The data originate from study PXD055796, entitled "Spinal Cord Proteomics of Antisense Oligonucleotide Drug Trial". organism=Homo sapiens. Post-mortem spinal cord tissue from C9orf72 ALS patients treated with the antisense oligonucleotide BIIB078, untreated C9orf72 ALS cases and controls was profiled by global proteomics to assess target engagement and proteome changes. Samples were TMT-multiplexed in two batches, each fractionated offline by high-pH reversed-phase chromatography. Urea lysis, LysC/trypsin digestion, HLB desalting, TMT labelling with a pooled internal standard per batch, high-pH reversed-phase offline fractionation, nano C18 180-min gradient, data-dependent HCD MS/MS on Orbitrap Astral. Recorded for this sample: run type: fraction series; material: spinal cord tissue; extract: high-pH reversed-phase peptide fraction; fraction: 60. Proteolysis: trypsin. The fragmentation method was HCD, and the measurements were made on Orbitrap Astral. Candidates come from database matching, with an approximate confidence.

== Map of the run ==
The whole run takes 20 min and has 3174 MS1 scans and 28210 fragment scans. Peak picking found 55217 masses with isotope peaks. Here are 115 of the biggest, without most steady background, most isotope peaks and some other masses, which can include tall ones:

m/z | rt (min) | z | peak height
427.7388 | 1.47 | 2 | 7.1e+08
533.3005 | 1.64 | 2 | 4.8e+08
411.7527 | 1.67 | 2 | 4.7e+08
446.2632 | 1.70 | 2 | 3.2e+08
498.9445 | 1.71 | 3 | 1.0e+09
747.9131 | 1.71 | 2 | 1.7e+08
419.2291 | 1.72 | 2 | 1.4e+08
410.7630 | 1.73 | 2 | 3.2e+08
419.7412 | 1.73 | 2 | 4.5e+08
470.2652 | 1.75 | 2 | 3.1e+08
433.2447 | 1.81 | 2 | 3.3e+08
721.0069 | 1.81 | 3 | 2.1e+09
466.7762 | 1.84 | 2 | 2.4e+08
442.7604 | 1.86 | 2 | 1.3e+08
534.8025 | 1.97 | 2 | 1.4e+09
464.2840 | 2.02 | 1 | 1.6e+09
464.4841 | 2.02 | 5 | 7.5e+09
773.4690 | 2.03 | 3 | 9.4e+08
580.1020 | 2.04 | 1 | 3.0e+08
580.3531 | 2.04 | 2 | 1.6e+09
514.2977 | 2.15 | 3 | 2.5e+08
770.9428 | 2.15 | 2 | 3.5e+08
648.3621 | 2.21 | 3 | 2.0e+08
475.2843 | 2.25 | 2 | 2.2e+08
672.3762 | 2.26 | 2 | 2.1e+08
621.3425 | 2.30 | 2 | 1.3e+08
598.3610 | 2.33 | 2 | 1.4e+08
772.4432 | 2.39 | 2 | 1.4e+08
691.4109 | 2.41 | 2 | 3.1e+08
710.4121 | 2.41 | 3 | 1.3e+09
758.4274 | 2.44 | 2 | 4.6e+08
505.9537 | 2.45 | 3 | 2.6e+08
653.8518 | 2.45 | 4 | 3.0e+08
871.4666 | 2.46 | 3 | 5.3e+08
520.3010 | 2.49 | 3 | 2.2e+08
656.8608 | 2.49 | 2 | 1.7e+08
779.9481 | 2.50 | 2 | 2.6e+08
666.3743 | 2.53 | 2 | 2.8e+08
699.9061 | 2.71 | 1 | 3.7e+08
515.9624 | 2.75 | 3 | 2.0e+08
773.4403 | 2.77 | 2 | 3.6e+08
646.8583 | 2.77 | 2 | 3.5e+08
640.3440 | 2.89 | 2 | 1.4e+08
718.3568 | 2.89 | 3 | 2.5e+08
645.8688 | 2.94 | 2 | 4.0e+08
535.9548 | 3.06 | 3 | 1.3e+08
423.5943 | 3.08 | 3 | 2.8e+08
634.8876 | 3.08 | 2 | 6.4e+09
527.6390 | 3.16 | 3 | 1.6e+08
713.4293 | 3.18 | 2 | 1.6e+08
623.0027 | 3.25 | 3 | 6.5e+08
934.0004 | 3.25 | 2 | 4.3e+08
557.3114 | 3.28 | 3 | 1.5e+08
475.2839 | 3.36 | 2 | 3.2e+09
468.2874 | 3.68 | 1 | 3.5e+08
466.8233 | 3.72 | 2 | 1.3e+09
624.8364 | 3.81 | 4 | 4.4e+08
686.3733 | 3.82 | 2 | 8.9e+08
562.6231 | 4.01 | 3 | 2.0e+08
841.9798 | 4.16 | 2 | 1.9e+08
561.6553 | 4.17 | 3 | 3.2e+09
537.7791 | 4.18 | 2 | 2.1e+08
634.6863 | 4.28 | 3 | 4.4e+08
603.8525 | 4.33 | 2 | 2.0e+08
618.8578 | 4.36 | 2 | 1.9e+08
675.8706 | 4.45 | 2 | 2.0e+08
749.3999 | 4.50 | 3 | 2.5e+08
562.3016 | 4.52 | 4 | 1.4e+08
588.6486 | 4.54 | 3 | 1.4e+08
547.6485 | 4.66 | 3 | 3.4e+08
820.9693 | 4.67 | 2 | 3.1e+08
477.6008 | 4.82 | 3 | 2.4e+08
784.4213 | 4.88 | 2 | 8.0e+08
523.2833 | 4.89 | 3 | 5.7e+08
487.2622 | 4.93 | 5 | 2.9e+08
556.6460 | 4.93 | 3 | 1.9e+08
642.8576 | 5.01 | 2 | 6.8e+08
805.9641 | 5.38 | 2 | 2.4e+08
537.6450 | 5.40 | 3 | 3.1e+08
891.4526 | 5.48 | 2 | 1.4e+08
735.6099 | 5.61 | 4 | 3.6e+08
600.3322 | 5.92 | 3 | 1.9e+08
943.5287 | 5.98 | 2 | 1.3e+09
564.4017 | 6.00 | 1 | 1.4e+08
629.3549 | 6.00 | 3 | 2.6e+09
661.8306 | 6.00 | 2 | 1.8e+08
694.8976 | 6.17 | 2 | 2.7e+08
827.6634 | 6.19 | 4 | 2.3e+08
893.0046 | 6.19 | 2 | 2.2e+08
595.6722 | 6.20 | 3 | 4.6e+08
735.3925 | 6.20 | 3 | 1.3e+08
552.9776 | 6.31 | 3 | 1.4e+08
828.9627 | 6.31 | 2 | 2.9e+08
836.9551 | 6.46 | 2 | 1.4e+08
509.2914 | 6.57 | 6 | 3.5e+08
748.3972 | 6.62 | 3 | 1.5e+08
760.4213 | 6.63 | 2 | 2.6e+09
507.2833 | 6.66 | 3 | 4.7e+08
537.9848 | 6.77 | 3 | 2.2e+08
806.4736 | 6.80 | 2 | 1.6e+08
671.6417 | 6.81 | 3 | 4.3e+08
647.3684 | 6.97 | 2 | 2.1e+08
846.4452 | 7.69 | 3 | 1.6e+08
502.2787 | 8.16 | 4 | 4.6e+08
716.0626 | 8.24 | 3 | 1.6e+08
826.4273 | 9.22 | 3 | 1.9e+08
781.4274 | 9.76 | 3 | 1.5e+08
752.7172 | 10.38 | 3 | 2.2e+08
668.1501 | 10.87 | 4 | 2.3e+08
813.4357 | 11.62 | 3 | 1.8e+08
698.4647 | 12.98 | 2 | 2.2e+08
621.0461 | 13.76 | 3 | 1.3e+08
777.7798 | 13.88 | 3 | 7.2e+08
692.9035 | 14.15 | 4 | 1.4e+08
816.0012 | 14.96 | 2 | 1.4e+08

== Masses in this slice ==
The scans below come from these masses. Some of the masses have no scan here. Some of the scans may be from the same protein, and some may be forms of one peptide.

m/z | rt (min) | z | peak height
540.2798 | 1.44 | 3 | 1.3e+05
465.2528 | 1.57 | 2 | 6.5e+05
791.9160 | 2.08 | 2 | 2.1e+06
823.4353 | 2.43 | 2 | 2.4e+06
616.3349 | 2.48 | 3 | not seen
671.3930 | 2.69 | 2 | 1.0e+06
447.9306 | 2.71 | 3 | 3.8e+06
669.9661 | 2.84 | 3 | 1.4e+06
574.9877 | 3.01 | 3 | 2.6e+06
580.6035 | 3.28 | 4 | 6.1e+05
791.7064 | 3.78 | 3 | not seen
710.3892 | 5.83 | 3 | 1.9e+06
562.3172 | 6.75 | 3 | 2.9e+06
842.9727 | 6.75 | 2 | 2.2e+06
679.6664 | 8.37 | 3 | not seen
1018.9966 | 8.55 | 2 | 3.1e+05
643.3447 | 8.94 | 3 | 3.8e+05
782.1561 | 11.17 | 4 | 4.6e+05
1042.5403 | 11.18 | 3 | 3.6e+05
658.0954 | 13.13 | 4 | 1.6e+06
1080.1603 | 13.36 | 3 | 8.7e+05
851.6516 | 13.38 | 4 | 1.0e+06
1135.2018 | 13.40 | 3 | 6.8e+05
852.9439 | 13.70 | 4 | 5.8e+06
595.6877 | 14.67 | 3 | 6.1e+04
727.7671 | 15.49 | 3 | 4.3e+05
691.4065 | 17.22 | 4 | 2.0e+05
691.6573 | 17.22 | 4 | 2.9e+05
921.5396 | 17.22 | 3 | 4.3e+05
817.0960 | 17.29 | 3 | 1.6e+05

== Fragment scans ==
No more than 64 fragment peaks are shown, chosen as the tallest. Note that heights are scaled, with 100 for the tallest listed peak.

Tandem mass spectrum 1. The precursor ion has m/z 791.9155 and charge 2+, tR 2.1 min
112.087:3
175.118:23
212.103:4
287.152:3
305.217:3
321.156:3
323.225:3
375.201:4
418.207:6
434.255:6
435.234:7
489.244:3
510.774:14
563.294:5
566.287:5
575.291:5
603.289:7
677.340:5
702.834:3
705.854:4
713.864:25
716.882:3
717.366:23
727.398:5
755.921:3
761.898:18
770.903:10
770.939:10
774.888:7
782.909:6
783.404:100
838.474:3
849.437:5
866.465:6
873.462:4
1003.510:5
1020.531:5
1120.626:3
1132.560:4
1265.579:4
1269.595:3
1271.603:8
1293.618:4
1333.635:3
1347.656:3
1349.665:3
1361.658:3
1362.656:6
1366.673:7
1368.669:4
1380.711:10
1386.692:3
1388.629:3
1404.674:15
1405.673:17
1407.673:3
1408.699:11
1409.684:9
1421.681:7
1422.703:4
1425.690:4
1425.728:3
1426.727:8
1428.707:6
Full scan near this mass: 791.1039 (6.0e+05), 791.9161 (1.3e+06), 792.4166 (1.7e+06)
Peptide call: (tmtpro)-EEFRPNAPYR, 0.99
Assignments:
ion	m/z
immonium R-NH3	112.087
y1	175.118
internal-PN	212.103
y2-NH3	321.156
y3-NH3	418.207
b1	434.255
y3	435.234
y4-NH3	489.244
y8++	510.774
b2	563.294
b7-NH3++	566.287
y9++	575.291
y5-NH3	603.289
y6	717.366
p-H2O++	782.909
p-NH3++	783.404
a4	838.474
b4-NH3	849.437
b4	866.465
y7	873.462
y8-NH3	1003.510
y8	1020.531
y9-NH3	1132.560
a9	1380.711
b9	1408.699

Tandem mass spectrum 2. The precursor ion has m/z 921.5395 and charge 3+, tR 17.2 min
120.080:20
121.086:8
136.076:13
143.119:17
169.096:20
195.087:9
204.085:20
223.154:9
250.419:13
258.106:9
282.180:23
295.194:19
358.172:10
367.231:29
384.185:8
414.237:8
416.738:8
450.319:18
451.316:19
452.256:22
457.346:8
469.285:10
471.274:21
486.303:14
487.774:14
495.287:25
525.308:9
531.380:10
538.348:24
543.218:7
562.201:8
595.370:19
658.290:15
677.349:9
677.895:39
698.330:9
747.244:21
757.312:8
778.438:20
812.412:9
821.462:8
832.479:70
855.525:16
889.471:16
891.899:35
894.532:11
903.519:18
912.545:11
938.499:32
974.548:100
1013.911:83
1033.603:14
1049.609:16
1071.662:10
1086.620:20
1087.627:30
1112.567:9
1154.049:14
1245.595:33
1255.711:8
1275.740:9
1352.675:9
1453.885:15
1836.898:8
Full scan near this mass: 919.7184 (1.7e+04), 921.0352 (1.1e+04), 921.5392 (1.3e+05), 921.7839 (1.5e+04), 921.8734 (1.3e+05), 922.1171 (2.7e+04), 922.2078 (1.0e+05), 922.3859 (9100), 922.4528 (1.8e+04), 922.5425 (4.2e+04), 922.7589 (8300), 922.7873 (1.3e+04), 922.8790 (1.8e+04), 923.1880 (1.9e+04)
Peptide call: (tmtpro)-LLDGEAALPAVVFLHGLFGSK(tmtpro), 0.99
Assignments:
ion	m/z
immonium F	120.080
internal-GEA	258.106
internal-ALP	282.180
internal-PAVV	367.231
y1	451.316
y7++	525.308
b2	531.380
y2	538.348
y3	595.370
b5	832.479
y5	855.525
y6-H2O	894.532
b6	903.519
y6	912.545
b7	974.548
y7	1049.609
b8	1087.627
b10	1255.711
b12	1453.885

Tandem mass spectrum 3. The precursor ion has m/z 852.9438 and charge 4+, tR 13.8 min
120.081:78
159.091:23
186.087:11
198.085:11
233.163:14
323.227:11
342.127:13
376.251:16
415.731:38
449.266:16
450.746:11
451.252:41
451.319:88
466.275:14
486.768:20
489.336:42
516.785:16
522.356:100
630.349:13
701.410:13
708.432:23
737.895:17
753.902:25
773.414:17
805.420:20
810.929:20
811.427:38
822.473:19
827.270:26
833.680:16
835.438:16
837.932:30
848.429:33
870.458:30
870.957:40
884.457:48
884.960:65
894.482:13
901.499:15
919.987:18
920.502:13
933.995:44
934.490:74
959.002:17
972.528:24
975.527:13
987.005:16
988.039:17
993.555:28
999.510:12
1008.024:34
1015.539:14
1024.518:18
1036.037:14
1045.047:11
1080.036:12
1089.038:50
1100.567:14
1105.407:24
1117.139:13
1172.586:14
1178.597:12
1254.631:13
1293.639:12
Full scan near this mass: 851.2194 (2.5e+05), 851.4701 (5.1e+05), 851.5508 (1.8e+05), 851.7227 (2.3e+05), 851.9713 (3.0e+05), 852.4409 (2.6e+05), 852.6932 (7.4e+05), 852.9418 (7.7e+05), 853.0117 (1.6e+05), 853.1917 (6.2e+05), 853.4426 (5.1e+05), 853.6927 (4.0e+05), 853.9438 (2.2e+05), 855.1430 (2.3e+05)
Peptide call: (tmtpro)-ALPDEAAFIEMEIEATNGAVPQGQRPPPR, 0.99
Assignments:
ion	m/z
immonium F	120.081
internal-PDE	342.127
b1	376.251
y4	466.275
b2	489.336
y9++	516.785
y12++	630.349
b4	701.410
y14++	737.895
y15++	773.414
y16++	837.932
p-H2O++++	848.429
y17++	894.482
b6	901.499
y18++	959.002
b7	972.528
y9-NH3	1015.539
y19++	1024.518
y20-H2O++	1080.036
y20++	1089.038
y23++	1254.631

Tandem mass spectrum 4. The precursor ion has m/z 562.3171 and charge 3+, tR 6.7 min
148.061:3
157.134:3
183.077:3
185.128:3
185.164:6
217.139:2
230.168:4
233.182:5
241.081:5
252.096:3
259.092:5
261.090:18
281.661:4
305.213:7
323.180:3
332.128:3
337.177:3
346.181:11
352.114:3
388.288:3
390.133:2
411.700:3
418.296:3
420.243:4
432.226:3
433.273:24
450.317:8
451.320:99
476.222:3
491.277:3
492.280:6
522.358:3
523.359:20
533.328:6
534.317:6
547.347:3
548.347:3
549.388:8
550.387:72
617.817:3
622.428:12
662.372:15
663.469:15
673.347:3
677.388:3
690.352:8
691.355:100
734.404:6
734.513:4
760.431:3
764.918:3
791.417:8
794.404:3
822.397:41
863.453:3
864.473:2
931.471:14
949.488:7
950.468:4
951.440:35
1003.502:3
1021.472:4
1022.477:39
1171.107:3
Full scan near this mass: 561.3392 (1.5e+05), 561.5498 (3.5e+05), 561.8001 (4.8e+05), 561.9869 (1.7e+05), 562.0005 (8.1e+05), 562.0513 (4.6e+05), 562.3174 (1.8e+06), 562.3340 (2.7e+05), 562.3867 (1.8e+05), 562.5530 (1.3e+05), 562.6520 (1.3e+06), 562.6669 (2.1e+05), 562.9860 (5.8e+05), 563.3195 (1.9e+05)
Peptide call: (tmtpro)-QEEMEALVK(tmtpro), 0.99
Assignments:
ion	m/z
internal-AL-CO	157.134
internal-AL	185.128
internal-EE-H2O	241.081
internal-EE	259.092
internal-EM	261.090
whole tag	305.213
internal-MEA	332.128
internal-EEM	390.133
b1	433.273
y1	451.320
a2	534.317
y2	550.387
y3	663.469
b3-H2O	673.347
b3	691.355
y4	734.513
a4	794.404
b4	822.397
b5	951.440
b6	1022.477

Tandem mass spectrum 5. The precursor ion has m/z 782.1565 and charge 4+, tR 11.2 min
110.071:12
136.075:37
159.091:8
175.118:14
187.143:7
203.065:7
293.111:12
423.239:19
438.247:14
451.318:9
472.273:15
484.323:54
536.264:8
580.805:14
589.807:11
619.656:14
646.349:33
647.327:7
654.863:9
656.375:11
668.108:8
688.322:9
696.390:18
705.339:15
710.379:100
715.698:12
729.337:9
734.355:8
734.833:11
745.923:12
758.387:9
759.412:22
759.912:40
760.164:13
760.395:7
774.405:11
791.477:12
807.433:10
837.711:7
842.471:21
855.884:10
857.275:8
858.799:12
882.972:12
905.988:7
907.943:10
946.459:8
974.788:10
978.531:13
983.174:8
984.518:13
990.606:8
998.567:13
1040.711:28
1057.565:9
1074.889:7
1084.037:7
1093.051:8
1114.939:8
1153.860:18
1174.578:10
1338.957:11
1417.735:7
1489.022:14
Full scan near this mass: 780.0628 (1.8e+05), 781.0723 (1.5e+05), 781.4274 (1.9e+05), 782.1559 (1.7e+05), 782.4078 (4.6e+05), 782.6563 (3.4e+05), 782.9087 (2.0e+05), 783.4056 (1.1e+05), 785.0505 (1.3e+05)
Peptide call: (tmtpro)-RLEGDMATIQVYEETSGVSVGDPVLR, 0.90
Assignments:
ion	m/z
immonium Y	136.075
y1	175.118
internal-YE	293.111
b5++	438.247
y4	484.323
b8-H2O++	580.805
b8++	589.807
b9++	646.349
y6	656.375
b10++	710.379
b11++	759.912
y8	842.471
y10	998.567
b17-H2O++	1084.037
b17++	1093.051
y22-H2O++	1174.578

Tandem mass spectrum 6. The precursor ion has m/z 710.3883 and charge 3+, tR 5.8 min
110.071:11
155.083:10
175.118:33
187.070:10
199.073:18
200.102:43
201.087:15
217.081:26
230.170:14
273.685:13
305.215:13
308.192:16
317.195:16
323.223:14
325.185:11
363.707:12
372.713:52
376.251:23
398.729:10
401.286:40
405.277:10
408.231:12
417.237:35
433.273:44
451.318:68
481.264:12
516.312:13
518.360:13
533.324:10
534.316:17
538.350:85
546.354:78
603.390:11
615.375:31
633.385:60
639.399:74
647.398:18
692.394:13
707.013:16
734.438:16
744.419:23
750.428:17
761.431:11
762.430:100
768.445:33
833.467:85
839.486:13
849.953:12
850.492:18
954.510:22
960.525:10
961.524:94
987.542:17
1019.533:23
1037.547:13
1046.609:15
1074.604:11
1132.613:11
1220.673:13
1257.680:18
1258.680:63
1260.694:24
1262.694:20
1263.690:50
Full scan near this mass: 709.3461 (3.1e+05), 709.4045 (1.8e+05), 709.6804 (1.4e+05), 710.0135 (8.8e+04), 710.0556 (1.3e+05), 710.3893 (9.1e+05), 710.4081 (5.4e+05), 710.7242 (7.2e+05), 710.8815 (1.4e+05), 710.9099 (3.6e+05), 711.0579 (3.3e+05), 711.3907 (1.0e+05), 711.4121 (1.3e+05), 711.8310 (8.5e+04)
Peptide call: (tmtpro)-AGISEAQLTDAETSK(tmtpro), 0.99
Assignments:
ion	m/z
internal-DA	187.070
internal-SE-H2O	199.073
internal-AQ	200.102
internal-EA	201.087
internal-SE	217.081
whole tag	305.215
b1	376.251
a2	405.277
b2	433.273
y1	451.318
a3	518.360
y2	538.350
b3	546.354
b4-H2O	615.375
b4	633.385
y3	639.399
a5	734.438
b5-H2O	744.419
y4-H2O	750.428
b5	762.430
y4	768.445
b6	833.467
y5	839.486
y6	954.510
b7	961.524
y7-H2O	1037.547
a8	1046.609
b8	1074.604

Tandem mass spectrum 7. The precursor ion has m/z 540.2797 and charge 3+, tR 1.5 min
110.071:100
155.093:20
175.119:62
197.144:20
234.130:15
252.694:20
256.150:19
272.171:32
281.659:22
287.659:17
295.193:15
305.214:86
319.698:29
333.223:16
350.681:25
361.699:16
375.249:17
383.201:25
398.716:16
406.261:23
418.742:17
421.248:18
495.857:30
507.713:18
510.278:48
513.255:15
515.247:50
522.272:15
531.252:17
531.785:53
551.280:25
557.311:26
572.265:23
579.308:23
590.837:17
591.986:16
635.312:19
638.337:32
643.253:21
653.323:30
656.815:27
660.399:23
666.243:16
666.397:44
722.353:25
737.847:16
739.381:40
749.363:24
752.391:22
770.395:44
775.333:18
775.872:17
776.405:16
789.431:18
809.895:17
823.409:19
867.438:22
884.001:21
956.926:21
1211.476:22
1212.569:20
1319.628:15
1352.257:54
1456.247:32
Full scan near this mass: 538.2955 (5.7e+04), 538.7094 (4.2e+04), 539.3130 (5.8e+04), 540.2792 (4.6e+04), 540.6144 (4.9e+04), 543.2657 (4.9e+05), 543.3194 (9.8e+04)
Peptide call: (tmtpro)-TC(cam)SVQTQHTPR, 0.99
Assignments:
ion	m/z
immonium H	110.071
y1	175.119
y2	272.171
whole tag	305.214
b1	406.261
y4	510.278
b3-H2O	635.312
y5	638.337
b3	653.323
y6-NH3	722.353
y6	739.381
b4	752.391
y7	867.438

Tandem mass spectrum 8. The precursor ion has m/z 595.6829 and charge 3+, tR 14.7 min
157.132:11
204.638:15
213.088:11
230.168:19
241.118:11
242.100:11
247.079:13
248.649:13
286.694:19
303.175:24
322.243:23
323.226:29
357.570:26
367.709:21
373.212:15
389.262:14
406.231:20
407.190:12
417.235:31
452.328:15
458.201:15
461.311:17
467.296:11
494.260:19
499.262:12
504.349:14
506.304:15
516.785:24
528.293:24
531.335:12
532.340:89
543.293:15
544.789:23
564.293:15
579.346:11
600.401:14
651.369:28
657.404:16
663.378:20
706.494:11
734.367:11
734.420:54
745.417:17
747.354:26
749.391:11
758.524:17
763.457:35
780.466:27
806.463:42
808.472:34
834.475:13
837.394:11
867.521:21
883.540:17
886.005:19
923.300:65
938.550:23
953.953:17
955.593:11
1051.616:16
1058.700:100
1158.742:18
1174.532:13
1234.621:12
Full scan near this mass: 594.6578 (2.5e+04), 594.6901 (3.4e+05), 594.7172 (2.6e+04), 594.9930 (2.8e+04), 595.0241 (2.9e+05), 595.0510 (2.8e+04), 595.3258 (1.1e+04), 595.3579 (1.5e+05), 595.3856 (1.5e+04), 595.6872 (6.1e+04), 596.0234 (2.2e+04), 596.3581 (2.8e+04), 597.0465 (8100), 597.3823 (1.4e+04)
Peptide call: (tmtpro)-AGVMALAN(-nh3)LLQIQR, 0.35
Assignments:
ion	m/z
y2	303.175
a3	504.349
b3	532.340
y5	657.404
b4	663.378
b5	734.420
y7	867.521
y8	938.550
y9	1051.616

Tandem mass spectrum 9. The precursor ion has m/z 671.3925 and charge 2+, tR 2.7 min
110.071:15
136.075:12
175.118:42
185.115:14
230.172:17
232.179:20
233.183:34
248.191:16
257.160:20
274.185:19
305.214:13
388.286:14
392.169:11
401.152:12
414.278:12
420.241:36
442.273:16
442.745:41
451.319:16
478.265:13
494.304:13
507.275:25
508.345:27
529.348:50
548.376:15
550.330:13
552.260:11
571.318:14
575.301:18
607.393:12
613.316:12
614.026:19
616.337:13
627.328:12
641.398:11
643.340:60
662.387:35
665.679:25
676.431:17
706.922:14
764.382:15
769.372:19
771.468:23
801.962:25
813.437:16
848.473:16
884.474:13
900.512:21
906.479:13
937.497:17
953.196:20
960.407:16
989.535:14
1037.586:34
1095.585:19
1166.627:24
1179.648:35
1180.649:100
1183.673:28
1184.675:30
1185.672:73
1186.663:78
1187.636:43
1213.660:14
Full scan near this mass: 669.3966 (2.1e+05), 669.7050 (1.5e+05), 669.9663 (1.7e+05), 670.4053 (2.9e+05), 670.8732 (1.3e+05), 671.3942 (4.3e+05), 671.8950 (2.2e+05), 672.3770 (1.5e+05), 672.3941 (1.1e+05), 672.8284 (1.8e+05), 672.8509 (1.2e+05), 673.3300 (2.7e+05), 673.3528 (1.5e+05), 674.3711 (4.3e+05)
Peptide call: (tmtpro)-HEIEAAIVR, 0.99
Assignments:
ion	m/z
immonium H	110.071
y1	175.118
y2-NH3	257.160
y2	274.185
whole tag	305.214
a1	414.278
b1	442.273
b5++	442.745
b6++	478.265
y5	529.348
b2	571.318
p-H2O++	662.387
y7	771.468
b4	813.437
b5	884.474
y8	900.512
b6-H2O	937.497

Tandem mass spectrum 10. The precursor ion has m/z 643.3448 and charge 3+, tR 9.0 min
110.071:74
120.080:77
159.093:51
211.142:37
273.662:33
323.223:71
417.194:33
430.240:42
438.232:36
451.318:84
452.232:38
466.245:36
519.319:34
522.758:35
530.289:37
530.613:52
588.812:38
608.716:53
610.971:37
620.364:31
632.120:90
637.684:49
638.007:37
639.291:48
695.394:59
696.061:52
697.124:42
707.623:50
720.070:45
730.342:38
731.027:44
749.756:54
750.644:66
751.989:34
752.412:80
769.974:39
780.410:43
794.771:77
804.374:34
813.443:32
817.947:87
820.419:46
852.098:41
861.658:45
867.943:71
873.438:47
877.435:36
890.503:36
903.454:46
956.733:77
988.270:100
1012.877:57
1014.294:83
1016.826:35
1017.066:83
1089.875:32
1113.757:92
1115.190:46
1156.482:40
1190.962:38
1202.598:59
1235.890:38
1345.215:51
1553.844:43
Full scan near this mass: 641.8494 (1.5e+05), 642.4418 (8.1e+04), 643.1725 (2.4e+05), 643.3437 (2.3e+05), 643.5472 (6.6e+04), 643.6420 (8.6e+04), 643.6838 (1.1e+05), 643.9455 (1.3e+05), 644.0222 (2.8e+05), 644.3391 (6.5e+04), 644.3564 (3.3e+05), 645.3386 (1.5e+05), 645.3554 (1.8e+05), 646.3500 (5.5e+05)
Peptide call: (tmtpro)-DVWDTVGVGDEK(tmtpro), 0.90
Assignments:
ion	m/z
immonium W	159.093
y1	451.318
b2	519.319
y3	695.394
y4	752.412
b4	820.419
y6-H2O	890.503
b5-H2O	903.454

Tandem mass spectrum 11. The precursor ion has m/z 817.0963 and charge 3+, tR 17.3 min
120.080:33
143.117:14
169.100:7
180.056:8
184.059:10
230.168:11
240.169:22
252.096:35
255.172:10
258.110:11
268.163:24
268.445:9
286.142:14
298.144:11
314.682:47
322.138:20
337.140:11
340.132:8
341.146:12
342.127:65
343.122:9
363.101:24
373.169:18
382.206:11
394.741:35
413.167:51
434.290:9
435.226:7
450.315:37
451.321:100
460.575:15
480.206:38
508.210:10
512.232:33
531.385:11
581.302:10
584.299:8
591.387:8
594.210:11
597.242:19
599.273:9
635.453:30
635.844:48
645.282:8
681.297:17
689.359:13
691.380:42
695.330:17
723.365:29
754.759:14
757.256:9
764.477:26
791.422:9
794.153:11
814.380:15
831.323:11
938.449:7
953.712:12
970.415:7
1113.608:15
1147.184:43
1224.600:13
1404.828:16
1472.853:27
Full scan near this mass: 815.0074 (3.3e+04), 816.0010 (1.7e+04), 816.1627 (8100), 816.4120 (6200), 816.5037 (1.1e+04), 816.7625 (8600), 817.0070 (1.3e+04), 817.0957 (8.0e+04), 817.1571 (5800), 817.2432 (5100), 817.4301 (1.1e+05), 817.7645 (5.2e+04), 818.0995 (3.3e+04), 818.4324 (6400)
Peptide call: (ac)-SDPAVNAQLDGIISDFEALK(tmtpro), 0.80
Assignments:
ion	m/z
immonium F	120.080
internal-PAV	268.163
b3	342.127
internal-PAVN	382.206
b4	413.167
y1-NH3	434.290
y1	451.321
b5	512.232
internal-PAVNAQ	581.302
y3	635.453
y4	764.477
b9	938.449
y7	1113.608

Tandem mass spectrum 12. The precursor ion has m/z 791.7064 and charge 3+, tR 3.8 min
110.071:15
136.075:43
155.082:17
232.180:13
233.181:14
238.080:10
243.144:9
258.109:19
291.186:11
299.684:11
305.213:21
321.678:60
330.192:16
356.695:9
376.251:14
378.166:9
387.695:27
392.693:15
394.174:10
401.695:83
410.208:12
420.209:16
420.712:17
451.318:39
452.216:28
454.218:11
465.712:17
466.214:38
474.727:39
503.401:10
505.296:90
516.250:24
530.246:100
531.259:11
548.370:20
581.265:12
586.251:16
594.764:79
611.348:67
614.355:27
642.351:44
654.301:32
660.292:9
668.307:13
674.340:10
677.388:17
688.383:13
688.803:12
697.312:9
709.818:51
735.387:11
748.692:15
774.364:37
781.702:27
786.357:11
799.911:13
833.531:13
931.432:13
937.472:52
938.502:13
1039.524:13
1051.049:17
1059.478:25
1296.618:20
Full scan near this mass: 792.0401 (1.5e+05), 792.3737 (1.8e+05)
Peptide call: (tmtpro)-AEHC(cam)EQEFTYYC(cam)K(tmtpro), 0.99
Assignments:
ion	m/z
immonium H	110.071
immonium Y	136.075
internal-EQ	258.109
whole tag	305.213
b3++	321.678
b1	376.251
internal-EFT	378.166
b4-H2O++	392.693
b4++	401.695
y1	451.318
b5++	466.214
b2	505.296
b6++	530.246
b7-NH3++	586.251
b7++	594.764
y2	611.348
a3	614.355
b3	642.351
b8++	668.307
b9-H2O++	709.818
y9++	786.357
b5	931.432
y4	937.472
b6	1059.478
y7-H2O	1296.618

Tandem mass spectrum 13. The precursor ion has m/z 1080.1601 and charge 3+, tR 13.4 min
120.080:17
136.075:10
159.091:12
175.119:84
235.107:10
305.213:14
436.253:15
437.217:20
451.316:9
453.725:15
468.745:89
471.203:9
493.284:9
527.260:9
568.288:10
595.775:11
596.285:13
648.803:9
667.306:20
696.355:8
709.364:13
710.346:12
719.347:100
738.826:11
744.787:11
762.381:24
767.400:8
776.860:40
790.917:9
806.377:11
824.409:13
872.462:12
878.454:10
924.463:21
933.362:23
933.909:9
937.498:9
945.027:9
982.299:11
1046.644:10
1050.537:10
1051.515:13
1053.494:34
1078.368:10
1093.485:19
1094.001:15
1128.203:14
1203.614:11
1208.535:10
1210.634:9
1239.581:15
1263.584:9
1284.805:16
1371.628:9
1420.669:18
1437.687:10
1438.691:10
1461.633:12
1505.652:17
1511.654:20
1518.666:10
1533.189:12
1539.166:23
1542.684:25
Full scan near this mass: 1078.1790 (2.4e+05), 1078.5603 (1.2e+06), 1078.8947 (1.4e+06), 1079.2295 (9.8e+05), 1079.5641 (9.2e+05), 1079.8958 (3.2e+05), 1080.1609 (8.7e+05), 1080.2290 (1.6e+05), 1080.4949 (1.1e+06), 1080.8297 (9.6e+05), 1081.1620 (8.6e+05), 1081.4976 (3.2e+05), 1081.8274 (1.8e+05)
Peptide call: (tmtpro)-MC(cam)INTEWGAFGDDGSLEDIRTEFDR, 0.99
Assignments:
ion	m/z
immonium F	120.080
immonium W	159.091
y1	175.119
whole tag	305.213
b1	436.253
y3	437.217
y7++	468.745
a2	568.288
b2	596.285
y5	667.306
b3	709.364
y12-H2O++	710.346
y12++	719.347
y13++	776.860
b4-NH3	806.377
b5	924.463
y8	1051.515
b6	1053.494
y19++	1093.485
y21++	1208.535
b7	1239.581
y12-NH3	1420.669
y12	1437.687
y12 isotope	1438.691

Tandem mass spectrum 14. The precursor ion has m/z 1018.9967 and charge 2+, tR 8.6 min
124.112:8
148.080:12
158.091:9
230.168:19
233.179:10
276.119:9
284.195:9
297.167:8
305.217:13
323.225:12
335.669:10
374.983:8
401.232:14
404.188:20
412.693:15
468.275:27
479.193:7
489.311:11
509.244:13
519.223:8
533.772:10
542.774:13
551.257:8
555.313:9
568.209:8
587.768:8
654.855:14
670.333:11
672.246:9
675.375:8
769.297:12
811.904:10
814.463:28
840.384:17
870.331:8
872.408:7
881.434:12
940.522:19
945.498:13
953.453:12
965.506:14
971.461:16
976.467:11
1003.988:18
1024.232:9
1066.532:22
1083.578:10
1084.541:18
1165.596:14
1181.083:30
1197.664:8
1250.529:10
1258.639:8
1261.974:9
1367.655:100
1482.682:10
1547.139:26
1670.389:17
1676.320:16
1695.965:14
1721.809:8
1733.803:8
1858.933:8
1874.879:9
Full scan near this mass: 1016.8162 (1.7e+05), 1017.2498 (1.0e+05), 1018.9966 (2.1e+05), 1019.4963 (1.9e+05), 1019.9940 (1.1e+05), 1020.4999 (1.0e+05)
Peptide call: (tmtpro)-YSN(deam)SDVIIYVGC(cam)GER, 0.99
Assignments:
ion	m/z
y1-NH3	158.091
b1	468.275
y9++	533.772
b2	555.313
b3	670.333
y8	953.453
b6	971.461
y9	1066.532
b7	1084.541
y10	1165.596
y12	1367.655
y13	1482.682

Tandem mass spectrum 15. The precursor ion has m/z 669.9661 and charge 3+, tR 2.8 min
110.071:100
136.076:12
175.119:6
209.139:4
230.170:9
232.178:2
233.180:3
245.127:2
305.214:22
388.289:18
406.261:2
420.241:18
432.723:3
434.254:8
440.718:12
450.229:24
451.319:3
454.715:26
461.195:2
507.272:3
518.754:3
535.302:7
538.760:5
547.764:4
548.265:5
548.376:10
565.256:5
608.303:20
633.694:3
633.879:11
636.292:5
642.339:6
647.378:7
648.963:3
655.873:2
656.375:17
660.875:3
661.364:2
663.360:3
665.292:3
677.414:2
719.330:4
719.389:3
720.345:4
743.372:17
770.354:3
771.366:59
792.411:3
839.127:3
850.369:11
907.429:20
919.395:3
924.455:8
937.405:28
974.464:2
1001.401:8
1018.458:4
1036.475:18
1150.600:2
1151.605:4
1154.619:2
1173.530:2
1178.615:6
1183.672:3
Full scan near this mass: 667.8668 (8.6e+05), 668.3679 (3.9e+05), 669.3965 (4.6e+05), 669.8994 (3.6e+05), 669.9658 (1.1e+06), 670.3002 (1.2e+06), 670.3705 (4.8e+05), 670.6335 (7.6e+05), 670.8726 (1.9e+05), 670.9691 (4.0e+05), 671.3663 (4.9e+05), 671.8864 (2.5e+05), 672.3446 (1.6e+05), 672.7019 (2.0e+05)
Peptide call: (tmtpro)-DMGYHVSM(ox)MADSTSR, 0.50; alternatively (tmtpro)-DMGYHVSMM(ox)ADSTSR, 0.45
Assignments under the best match:
ion	m/z
immonium H	110.071
immonium Y	136.076
y1	175.119
y2-NH3	245.127
whole tag	305.214
b1	420.241
y4	450.229
b5++	454.715
b7-H2O++	538.760
b7++	547.764
b7++ isotope	548.265
y5	565.256
b3	608.303
y6	636.292
a4	743.372
b4	771.366
y8-CH4SO	850.369
y9-CH4SO	937.405
y9	1001.401
y10-CH4SO	1036.475
y11-CH4SO	1173.530

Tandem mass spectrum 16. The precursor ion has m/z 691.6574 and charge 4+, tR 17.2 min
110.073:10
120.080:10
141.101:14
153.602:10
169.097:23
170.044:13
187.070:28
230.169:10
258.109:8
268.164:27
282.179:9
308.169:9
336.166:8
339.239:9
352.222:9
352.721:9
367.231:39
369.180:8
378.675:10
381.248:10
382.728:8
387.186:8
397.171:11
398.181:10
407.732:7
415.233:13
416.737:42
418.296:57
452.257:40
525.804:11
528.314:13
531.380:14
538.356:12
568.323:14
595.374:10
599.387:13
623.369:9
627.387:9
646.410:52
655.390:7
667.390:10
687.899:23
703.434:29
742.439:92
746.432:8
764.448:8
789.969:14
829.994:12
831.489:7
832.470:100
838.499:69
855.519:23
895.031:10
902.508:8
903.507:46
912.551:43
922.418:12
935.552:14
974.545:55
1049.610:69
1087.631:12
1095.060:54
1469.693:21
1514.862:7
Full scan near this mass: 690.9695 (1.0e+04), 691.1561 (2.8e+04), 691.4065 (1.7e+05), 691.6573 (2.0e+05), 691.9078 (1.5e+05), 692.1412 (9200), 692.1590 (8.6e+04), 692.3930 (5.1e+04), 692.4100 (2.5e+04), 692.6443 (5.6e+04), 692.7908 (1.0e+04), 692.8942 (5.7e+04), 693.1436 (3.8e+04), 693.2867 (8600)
Peptide call: (tmtpro)-LLDGEAALPAVVFLHGLFGSK(tmtpro) via the M+1 peak, 0.99
Assignments:
ion	m/z
immonium H	110.073
immonium F	120.080
internal-PA-CO	141.101
internal-PA	169.097
internal-GE	187.070
internal-GEA	258.109
internal-PAV	268.164
internal-ALP	282.179
internal-LHG	308.169
internal-PAVV	367.231
internal-LPAV	381.248
b1	418.296
b2	531.380
y2	538.356
y3	595.374
internal-PAVVFL	627.387
b3	646.410
y9++	655.390
b4	703.434
y4	742.439
y12++	789.969
y13-NH3++	829.994
b5	832.470
y13++	838.499
y5	855.519
y14++	895.031
b6	903.507
y6	912.551
b7	974.545
y7	1049.610
b8	1087.631

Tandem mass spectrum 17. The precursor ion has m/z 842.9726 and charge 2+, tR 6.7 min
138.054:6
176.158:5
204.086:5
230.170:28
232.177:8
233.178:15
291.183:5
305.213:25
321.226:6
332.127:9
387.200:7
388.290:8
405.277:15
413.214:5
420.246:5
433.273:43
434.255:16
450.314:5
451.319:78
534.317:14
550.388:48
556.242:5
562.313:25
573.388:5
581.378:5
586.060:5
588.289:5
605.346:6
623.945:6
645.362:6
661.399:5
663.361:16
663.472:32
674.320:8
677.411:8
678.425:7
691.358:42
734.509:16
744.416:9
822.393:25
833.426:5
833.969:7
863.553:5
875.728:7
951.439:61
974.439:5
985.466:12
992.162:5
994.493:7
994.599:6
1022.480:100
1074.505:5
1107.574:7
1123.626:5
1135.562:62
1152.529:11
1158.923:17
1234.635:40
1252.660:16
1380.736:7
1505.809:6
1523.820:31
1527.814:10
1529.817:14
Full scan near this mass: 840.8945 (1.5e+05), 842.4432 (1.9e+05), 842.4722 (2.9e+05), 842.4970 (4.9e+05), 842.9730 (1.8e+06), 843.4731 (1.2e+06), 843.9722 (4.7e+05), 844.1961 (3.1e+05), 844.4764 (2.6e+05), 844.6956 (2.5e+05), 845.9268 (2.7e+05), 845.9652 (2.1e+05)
Same neutral mass as scan 4, at another charge and at about the same time. The peaks in common include that scan's b3, b4, b5, b6, y1, y2, y3 and y4.
Peptide call: (tmtpro)-QEEMEALVK(tmtpro), 0.99
Assignments:
ion	m/z
whole tag	305.213
internal-MEA	332.127
a1	405.277
b1	433.273
y1	451.319
a2	534.317
y2	550.388
b2	562.313
a3	663.361
y3	663.472
b3	691.358
y4	734.509
b4	822.393
p-H2O++	833.969
y5	863.553
b5	951.439
y6	994.599
b6	1022.480
a7	1107.574
y7	1123.626
b7	1135.562
b8	1234.635
y8	1252.660

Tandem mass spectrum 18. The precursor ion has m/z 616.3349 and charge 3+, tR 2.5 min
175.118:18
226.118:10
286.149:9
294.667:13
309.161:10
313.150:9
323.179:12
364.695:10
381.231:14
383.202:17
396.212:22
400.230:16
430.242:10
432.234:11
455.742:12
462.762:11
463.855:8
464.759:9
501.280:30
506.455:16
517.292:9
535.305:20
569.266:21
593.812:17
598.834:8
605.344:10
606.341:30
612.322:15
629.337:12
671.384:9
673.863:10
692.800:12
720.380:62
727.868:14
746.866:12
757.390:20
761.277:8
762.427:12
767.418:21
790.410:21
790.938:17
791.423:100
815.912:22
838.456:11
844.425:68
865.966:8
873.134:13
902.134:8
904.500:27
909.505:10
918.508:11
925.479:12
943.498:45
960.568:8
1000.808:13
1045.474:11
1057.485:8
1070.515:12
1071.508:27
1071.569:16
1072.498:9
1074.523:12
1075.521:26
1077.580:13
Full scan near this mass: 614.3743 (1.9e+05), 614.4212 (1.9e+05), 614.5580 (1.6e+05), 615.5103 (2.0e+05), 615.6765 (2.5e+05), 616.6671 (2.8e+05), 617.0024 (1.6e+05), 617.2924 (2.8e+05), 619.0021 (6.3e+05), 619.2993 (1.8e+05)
Peptide call: (tmtpro)-ETANAIVSQQTPQR, 0.99
Assignments:
ion	m/z
y1	175.118
internal-PQ	226.118
y2-NH3	286.149
y3-NH3	383.202
y3	400.230
y4	501.280
b2-H2O	517.292
b2	535.305
b3	606.341
y5-NH3	612.322
y5	629.337
b4	720.380
y6	757.390
b5	791.423
y7	844.425
b6	904.500
y8-H2O	925.479
y8	943.498

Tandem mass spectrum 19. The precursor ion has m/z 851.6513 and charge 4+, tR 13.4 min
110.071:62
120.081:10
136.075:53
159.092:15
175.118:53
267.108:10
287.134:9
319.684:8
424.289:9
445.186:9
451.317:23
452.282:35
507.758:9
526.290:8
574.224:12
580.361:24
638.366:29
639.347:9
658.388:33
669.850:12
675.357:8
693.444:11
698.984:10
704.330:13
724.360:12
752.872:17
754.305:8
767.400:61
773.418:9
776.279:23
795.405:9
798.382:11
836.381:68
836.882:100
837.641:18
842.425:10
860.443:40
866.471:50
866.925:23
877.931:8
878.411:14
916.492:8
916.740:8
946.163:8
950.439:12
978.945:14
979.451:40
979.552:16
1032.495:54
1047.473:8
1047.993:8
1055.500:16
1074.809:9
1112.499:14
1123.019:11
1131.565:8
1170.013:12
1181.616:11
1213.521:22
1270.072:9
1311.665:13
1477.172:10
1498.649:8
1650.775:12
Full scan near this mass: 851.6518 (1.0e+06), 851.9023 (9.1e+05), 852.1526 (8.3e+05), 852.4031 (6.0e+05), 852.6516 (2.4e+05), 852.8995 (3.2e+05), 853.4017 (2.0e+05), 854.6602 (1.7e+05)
Peptide call: (tmtpro)-FWEVISDEHGIDPSGNYVGDSDLQLER with a sodium ion in place of a proton (+21.982 Da); the site is not settled, 0.90
Assignments:
ion	m/z
immonium H	110.071
immonium F	120.081
immonium Y	136.075
immonium W	159.092
y1	175.118
internal-EH	267.108
y2-NH3	287.134
a1	424.289
b1	452.282
b2	638.366
y5	658.388
b9++	724.360
b10++	752.872
b3	767.400
y6	773.418
y7-H2O	842.425
y7	860.443
b4	866.471
b12++	877.931
y17++	950.439
y18++	978.945
b5	979.552
y9	1032.495
y19++	1047.473
b16++	1055.500
y10	1131.565
b7	1181.616

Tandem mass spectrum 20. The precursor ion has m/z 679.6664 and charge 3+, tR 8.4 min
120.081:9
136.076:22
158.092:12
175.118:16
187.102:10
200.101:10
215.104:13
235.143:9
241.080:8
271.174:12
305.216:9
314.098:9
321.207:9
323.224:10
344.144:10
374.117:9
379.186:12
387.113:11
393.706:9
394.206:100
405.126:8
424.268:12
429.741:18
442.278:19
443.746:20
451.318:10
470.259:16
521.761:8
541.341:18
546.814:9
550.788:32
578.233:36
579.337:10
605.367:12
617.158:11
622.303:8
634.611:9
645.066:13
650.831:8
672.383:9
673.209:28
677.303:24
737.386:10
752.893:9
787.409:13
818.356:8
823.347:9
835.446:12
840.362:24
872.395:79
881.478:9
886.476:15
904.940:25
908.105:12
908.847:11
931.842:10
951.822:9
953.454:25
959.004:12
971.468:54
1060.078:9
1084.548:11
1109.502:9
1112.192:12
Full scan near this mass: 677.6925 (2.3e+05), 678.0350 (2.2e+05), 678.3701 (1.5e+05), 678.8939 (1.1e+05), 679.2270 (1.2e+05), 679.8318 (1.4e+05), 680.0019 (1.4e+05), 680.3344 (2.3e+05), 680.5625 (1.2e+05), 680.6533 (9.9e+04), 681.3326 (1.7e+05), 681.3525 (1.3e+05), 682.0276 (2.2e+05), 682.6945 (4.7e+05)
The same neutral mass as scan 14, at another charge and at about the same time. The peaks in common include scan 14's b6, b7 and y8.
Peptide call: (tmtpro)-YSN(deam)SDVIIYVGC(cam)GER, 0.95
Assignments:
ion	m/z
immonium Y	136.076
y1-NH3	158.092
y1	175.118
whole tag	305.216
internal-SN(deam)SD	405.126
y5	578.233
y6	677.303
y7-NH3	823.347
y7	840.362
b5	872.395
y8	953.454
b6	971.468
b7	1084.548

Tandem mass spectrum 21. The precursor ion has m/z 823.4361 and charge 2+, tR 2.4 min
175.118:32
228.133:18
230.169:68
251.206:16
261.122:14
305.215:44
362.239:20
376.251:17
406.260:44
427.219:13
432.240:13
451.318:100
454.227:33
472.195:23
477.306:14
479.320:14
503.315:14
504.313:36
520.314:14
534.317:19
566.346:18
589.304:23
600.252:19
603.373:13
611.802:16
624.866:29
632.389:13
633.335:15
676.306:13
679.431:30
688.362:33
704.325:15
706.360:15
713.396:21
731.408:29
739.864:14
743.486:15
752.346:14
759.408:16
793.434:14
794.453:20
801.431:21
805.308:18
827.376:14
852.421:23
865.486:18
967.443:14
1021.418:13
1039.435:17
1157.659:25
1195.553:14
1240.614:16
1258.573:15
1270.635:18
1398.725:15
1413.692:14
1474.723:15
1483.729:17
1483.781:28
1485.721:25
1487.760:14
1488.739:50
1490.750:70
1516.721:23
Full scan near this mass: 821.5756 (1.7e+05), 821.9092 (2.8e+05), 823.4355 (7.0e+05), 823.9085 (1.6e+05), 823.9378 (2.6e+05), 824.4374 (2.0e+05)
Peptide call: (tmtpro)-AQVTPEVQPGC(cam)R, 0.35
Assignments:
ion	m/z
y1	175.118
whole tag	305.215
b1	376.251
y4-NH3	472.195
b2	504.313
y5-NH3	600.252
b3	603.373
y7-H2O	827.376
b8	1157.659
y11	1270.635

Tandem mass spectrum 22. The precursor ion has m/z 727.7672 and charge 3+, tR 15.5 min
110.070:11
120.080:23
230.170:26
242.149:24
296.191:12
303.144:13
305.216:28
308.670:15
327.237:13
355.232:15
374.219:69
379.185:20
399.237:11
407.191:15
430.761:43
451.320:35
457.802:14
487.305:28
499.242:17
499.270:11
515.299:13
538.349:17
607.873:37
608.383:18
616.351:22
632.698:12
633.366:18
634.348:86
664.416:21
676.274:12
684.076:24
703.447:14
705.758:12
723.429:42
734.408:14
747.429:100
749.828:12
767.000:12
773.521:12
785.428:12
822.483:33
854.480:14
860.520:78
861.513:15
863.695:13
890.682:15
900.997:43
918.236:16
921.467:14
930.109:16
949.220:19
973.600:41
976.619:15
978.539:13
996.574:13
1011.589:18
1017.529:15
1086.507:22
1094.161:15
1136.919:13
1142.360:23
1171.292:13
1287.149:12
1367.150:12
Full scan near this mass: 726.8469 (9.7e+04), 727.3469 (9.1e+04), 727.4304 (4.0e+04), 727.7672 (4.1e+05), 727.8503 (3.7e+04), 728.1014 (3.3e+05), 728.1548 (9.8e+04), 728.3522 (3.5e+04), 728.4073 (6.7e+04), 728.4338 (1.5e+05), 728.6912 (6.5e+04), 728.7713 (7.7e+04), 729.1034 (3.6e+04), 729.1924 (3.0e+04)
Peptide call: (tmtpro)-GGSQILLQLLMNASK(tmtpro), 0.99
Assignments:
ion	m/z
y3-H2O++	296.191
whole tag	305.216
internal-QIL	355.232
y1	451.320
y2	538.349
b4	634.348
y4	723.429
b5	747.429
y5	854.480
b6	860.520
b7	973.600

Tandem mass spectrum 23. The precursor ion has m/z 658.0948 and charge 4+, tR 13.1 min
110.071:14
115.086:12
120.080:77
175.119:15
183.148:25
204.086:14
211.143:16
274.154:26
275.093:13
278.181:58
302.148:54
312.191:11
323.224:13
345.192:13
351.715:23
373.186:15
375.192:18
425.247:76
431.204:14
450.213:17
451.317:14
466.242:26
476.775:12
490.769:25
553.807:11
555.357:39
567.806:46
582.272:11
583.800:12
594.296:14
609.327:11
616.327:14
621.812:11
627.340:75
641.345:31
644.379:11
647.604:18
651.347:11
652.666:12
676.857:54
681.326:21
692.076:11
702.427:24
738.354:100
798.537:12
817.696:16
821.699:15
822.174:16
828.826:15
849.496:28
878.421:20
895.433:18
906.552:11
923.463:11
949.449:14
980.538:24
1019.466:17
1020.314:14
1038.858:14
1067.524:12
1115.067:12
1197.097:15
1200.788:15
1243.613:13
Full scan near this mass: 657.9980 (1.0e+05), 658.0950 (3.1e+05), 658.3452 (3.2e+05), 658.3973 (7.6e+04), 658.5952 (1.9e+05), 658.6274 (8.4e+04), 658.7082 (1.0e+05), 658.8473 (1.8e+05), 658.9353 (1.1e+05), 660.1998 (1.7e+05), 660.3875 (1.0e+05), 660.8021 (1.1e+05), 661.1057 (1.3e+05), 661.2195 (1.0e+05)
Peptide call: (tmtpro)-LHFFMPGFAPLTAR(cit)GSQQYR, 0.90
Assignments:
ion	m/z
immonium H	110.071
immonium F	120.080
y1	175.119
internal-PL-CO	183.148
internal-PL	211.143
b2++	278.181
internal-PGF	302.148
internal-PLT	312.191
b3++	351.715
internal-PGFA	373.186
b4++	425.247
y3	466.242
b5++	490.769
b2	555.357
b7++	567.806
y4	594.296
b8++	641.345
b9++	676.857
y5	681.326
b3	702.427
y6	738.354
b4	849.496
y7-NH3	878.421
y7	895.433
y8-NH3	949.449
b5	980.538
y9	1067.524

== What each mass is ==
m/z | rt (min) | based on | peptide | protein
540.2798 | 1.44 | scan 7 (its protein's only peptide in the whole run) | (tmtpro)-TC(cam)SVQTQHTPR | NEGR1 (rests on one peptide)
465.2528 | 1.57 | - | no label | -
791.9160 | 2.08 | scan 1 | (tmtpro)-EEFRPNAPYR | ABAT
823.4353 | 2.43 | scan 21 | (tmtpro)-AQVTPEVQPGC(cam)R (only a guess) | CNTNAP4, if the peptide is right
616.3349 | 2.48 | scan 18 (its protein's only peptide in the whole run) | (tmtpro)-ETANAIVSQQTPQR | RFC3 (rests on one peptide)
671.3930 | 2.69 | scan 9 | (tmtpro)-HEIEAAIVR | CUL3
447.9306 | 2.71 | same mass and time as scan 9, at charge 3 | (tmtpro)-HEIEAAIVR | CUL3
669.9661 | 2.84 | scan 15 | (tmtpro)-DMGYHVSM(ox)MADSTSR (site uncertain) | ATP6V1A
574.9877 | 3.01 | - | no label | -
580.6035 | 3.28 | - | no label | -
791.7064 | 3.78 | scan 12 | (tmtpro)-AEHC(cam)EQEFTYYC(cam)K(tmtpro) | CNTNAP4
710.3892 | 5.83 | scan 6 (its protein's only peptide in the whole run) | (tmtpro)-AGISEAQLTDAETSK(tmtpro) | WAS (rests on one peptide)
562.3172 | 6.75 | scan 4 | (tmtpro)-QEEMEALVK(tmtpro) | DPYSL2
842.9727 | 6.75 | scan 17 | (tmtpro)-QEEMEALVK(tmtpro) | DPYSL2
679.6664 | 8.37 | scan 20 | (tmtpro)-YSN(deam)SDVIIYVGC(cam)GER | ATP6V1A
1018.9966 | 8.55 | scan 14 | (tmtpro)-YSN(deam)SDVIIYVGC(cam)GER | ATP6V1A
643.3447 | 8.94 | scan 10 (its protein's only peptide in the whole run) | (tmtpro)-DVWDTVGVGDEK(tmtpro) | KIF1B (rests on one peptide)
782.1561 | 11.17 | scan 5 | (tmtpro)-RLEGDMATIQVYEETSGVSVGDPVLR | ATP6V1A
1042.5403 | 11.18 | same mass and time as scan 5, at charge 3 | (tmtpro)-RLEGDMATIQVYEETSGVSVGDPVLR | ATP6V1A
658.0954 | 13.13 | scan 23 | (tmtpro)-LHFFMPGFAPLTAR(cit)GSQQYR | TUBB3
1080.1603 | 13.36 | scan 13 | (tmtpro)-MC(cam)INTEWGAFGDDGSLEDIRTEFDR | HK1
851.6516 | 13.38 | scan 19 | (tmtpro)-FWEVISDEHGIDPSGNYVGDSDLQLER plus a sodium ion in place of a proton (+21.982 Da), site not determined | TUBB3
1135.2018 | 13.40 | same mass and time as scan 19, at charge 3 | (tmtpro)-FWEVISDEHGIDPSGNYVGDSDLQLER plus a sodium ion in place of a proton (+21.982 Da), site not determined | TUBB3
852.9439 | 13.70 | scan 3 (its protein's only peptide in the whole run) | (tmtpro)-ALPDEAAFIEMEIEATNGAVPQGQRPPPR | ZDHHC9 (rests on one peptide)
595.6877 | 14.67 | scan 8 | (tmtpro)-AGVMALAN(-nh3)LLQIQR (only a guess) | RTRAF, if the peptide is right
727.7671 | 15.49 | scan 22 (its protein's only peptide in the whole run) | (tmtpro)-GGSQILLQLLMNASK(tmtpro) | AGTPBP1 (rests on one peptide)
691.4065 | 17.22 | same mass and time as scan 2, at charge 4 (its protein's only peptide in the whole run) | (tmtpro)-LLDGEAALPAVVFLHGLFGSK(tmtpro) | ABHD11 (rests on one peptide)
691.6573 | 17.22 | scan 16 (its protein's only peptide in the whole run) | (tmtpro)-LLDGEAALPAVVFLHGLFGSK(tmtpro) via the M+1 peak | ABHD11 (rests on one peptide)
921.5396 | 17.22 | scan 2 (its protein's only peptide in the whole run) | (tmtpro)-LLDGEAALPAVVFLHGLFGSK(tmtpro) | ABHD11 (rests on one peptide)
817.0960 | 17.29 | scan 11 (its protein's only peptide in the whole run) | (ac)-SDPAVNAQLDGIISDFEALK(tmtpro) (uncertain) | SEPTIN9, if the peptide is right (rests on one peptide)

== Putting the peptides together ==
- Scans 5, 14, 15 and 20: 3 peptides of V-type proton ATPase catalytic subunit A (ATP6V1A, P38606). These scans cover residues 56-81, 266-280 and 339-353 of its 617 residues.
- Scans 19 and 23: 2 peptides of Tubulin beta-3 chain (TUBB3, Q13509). These scans cover residues 20-46 and 263-282 of its 450 residues.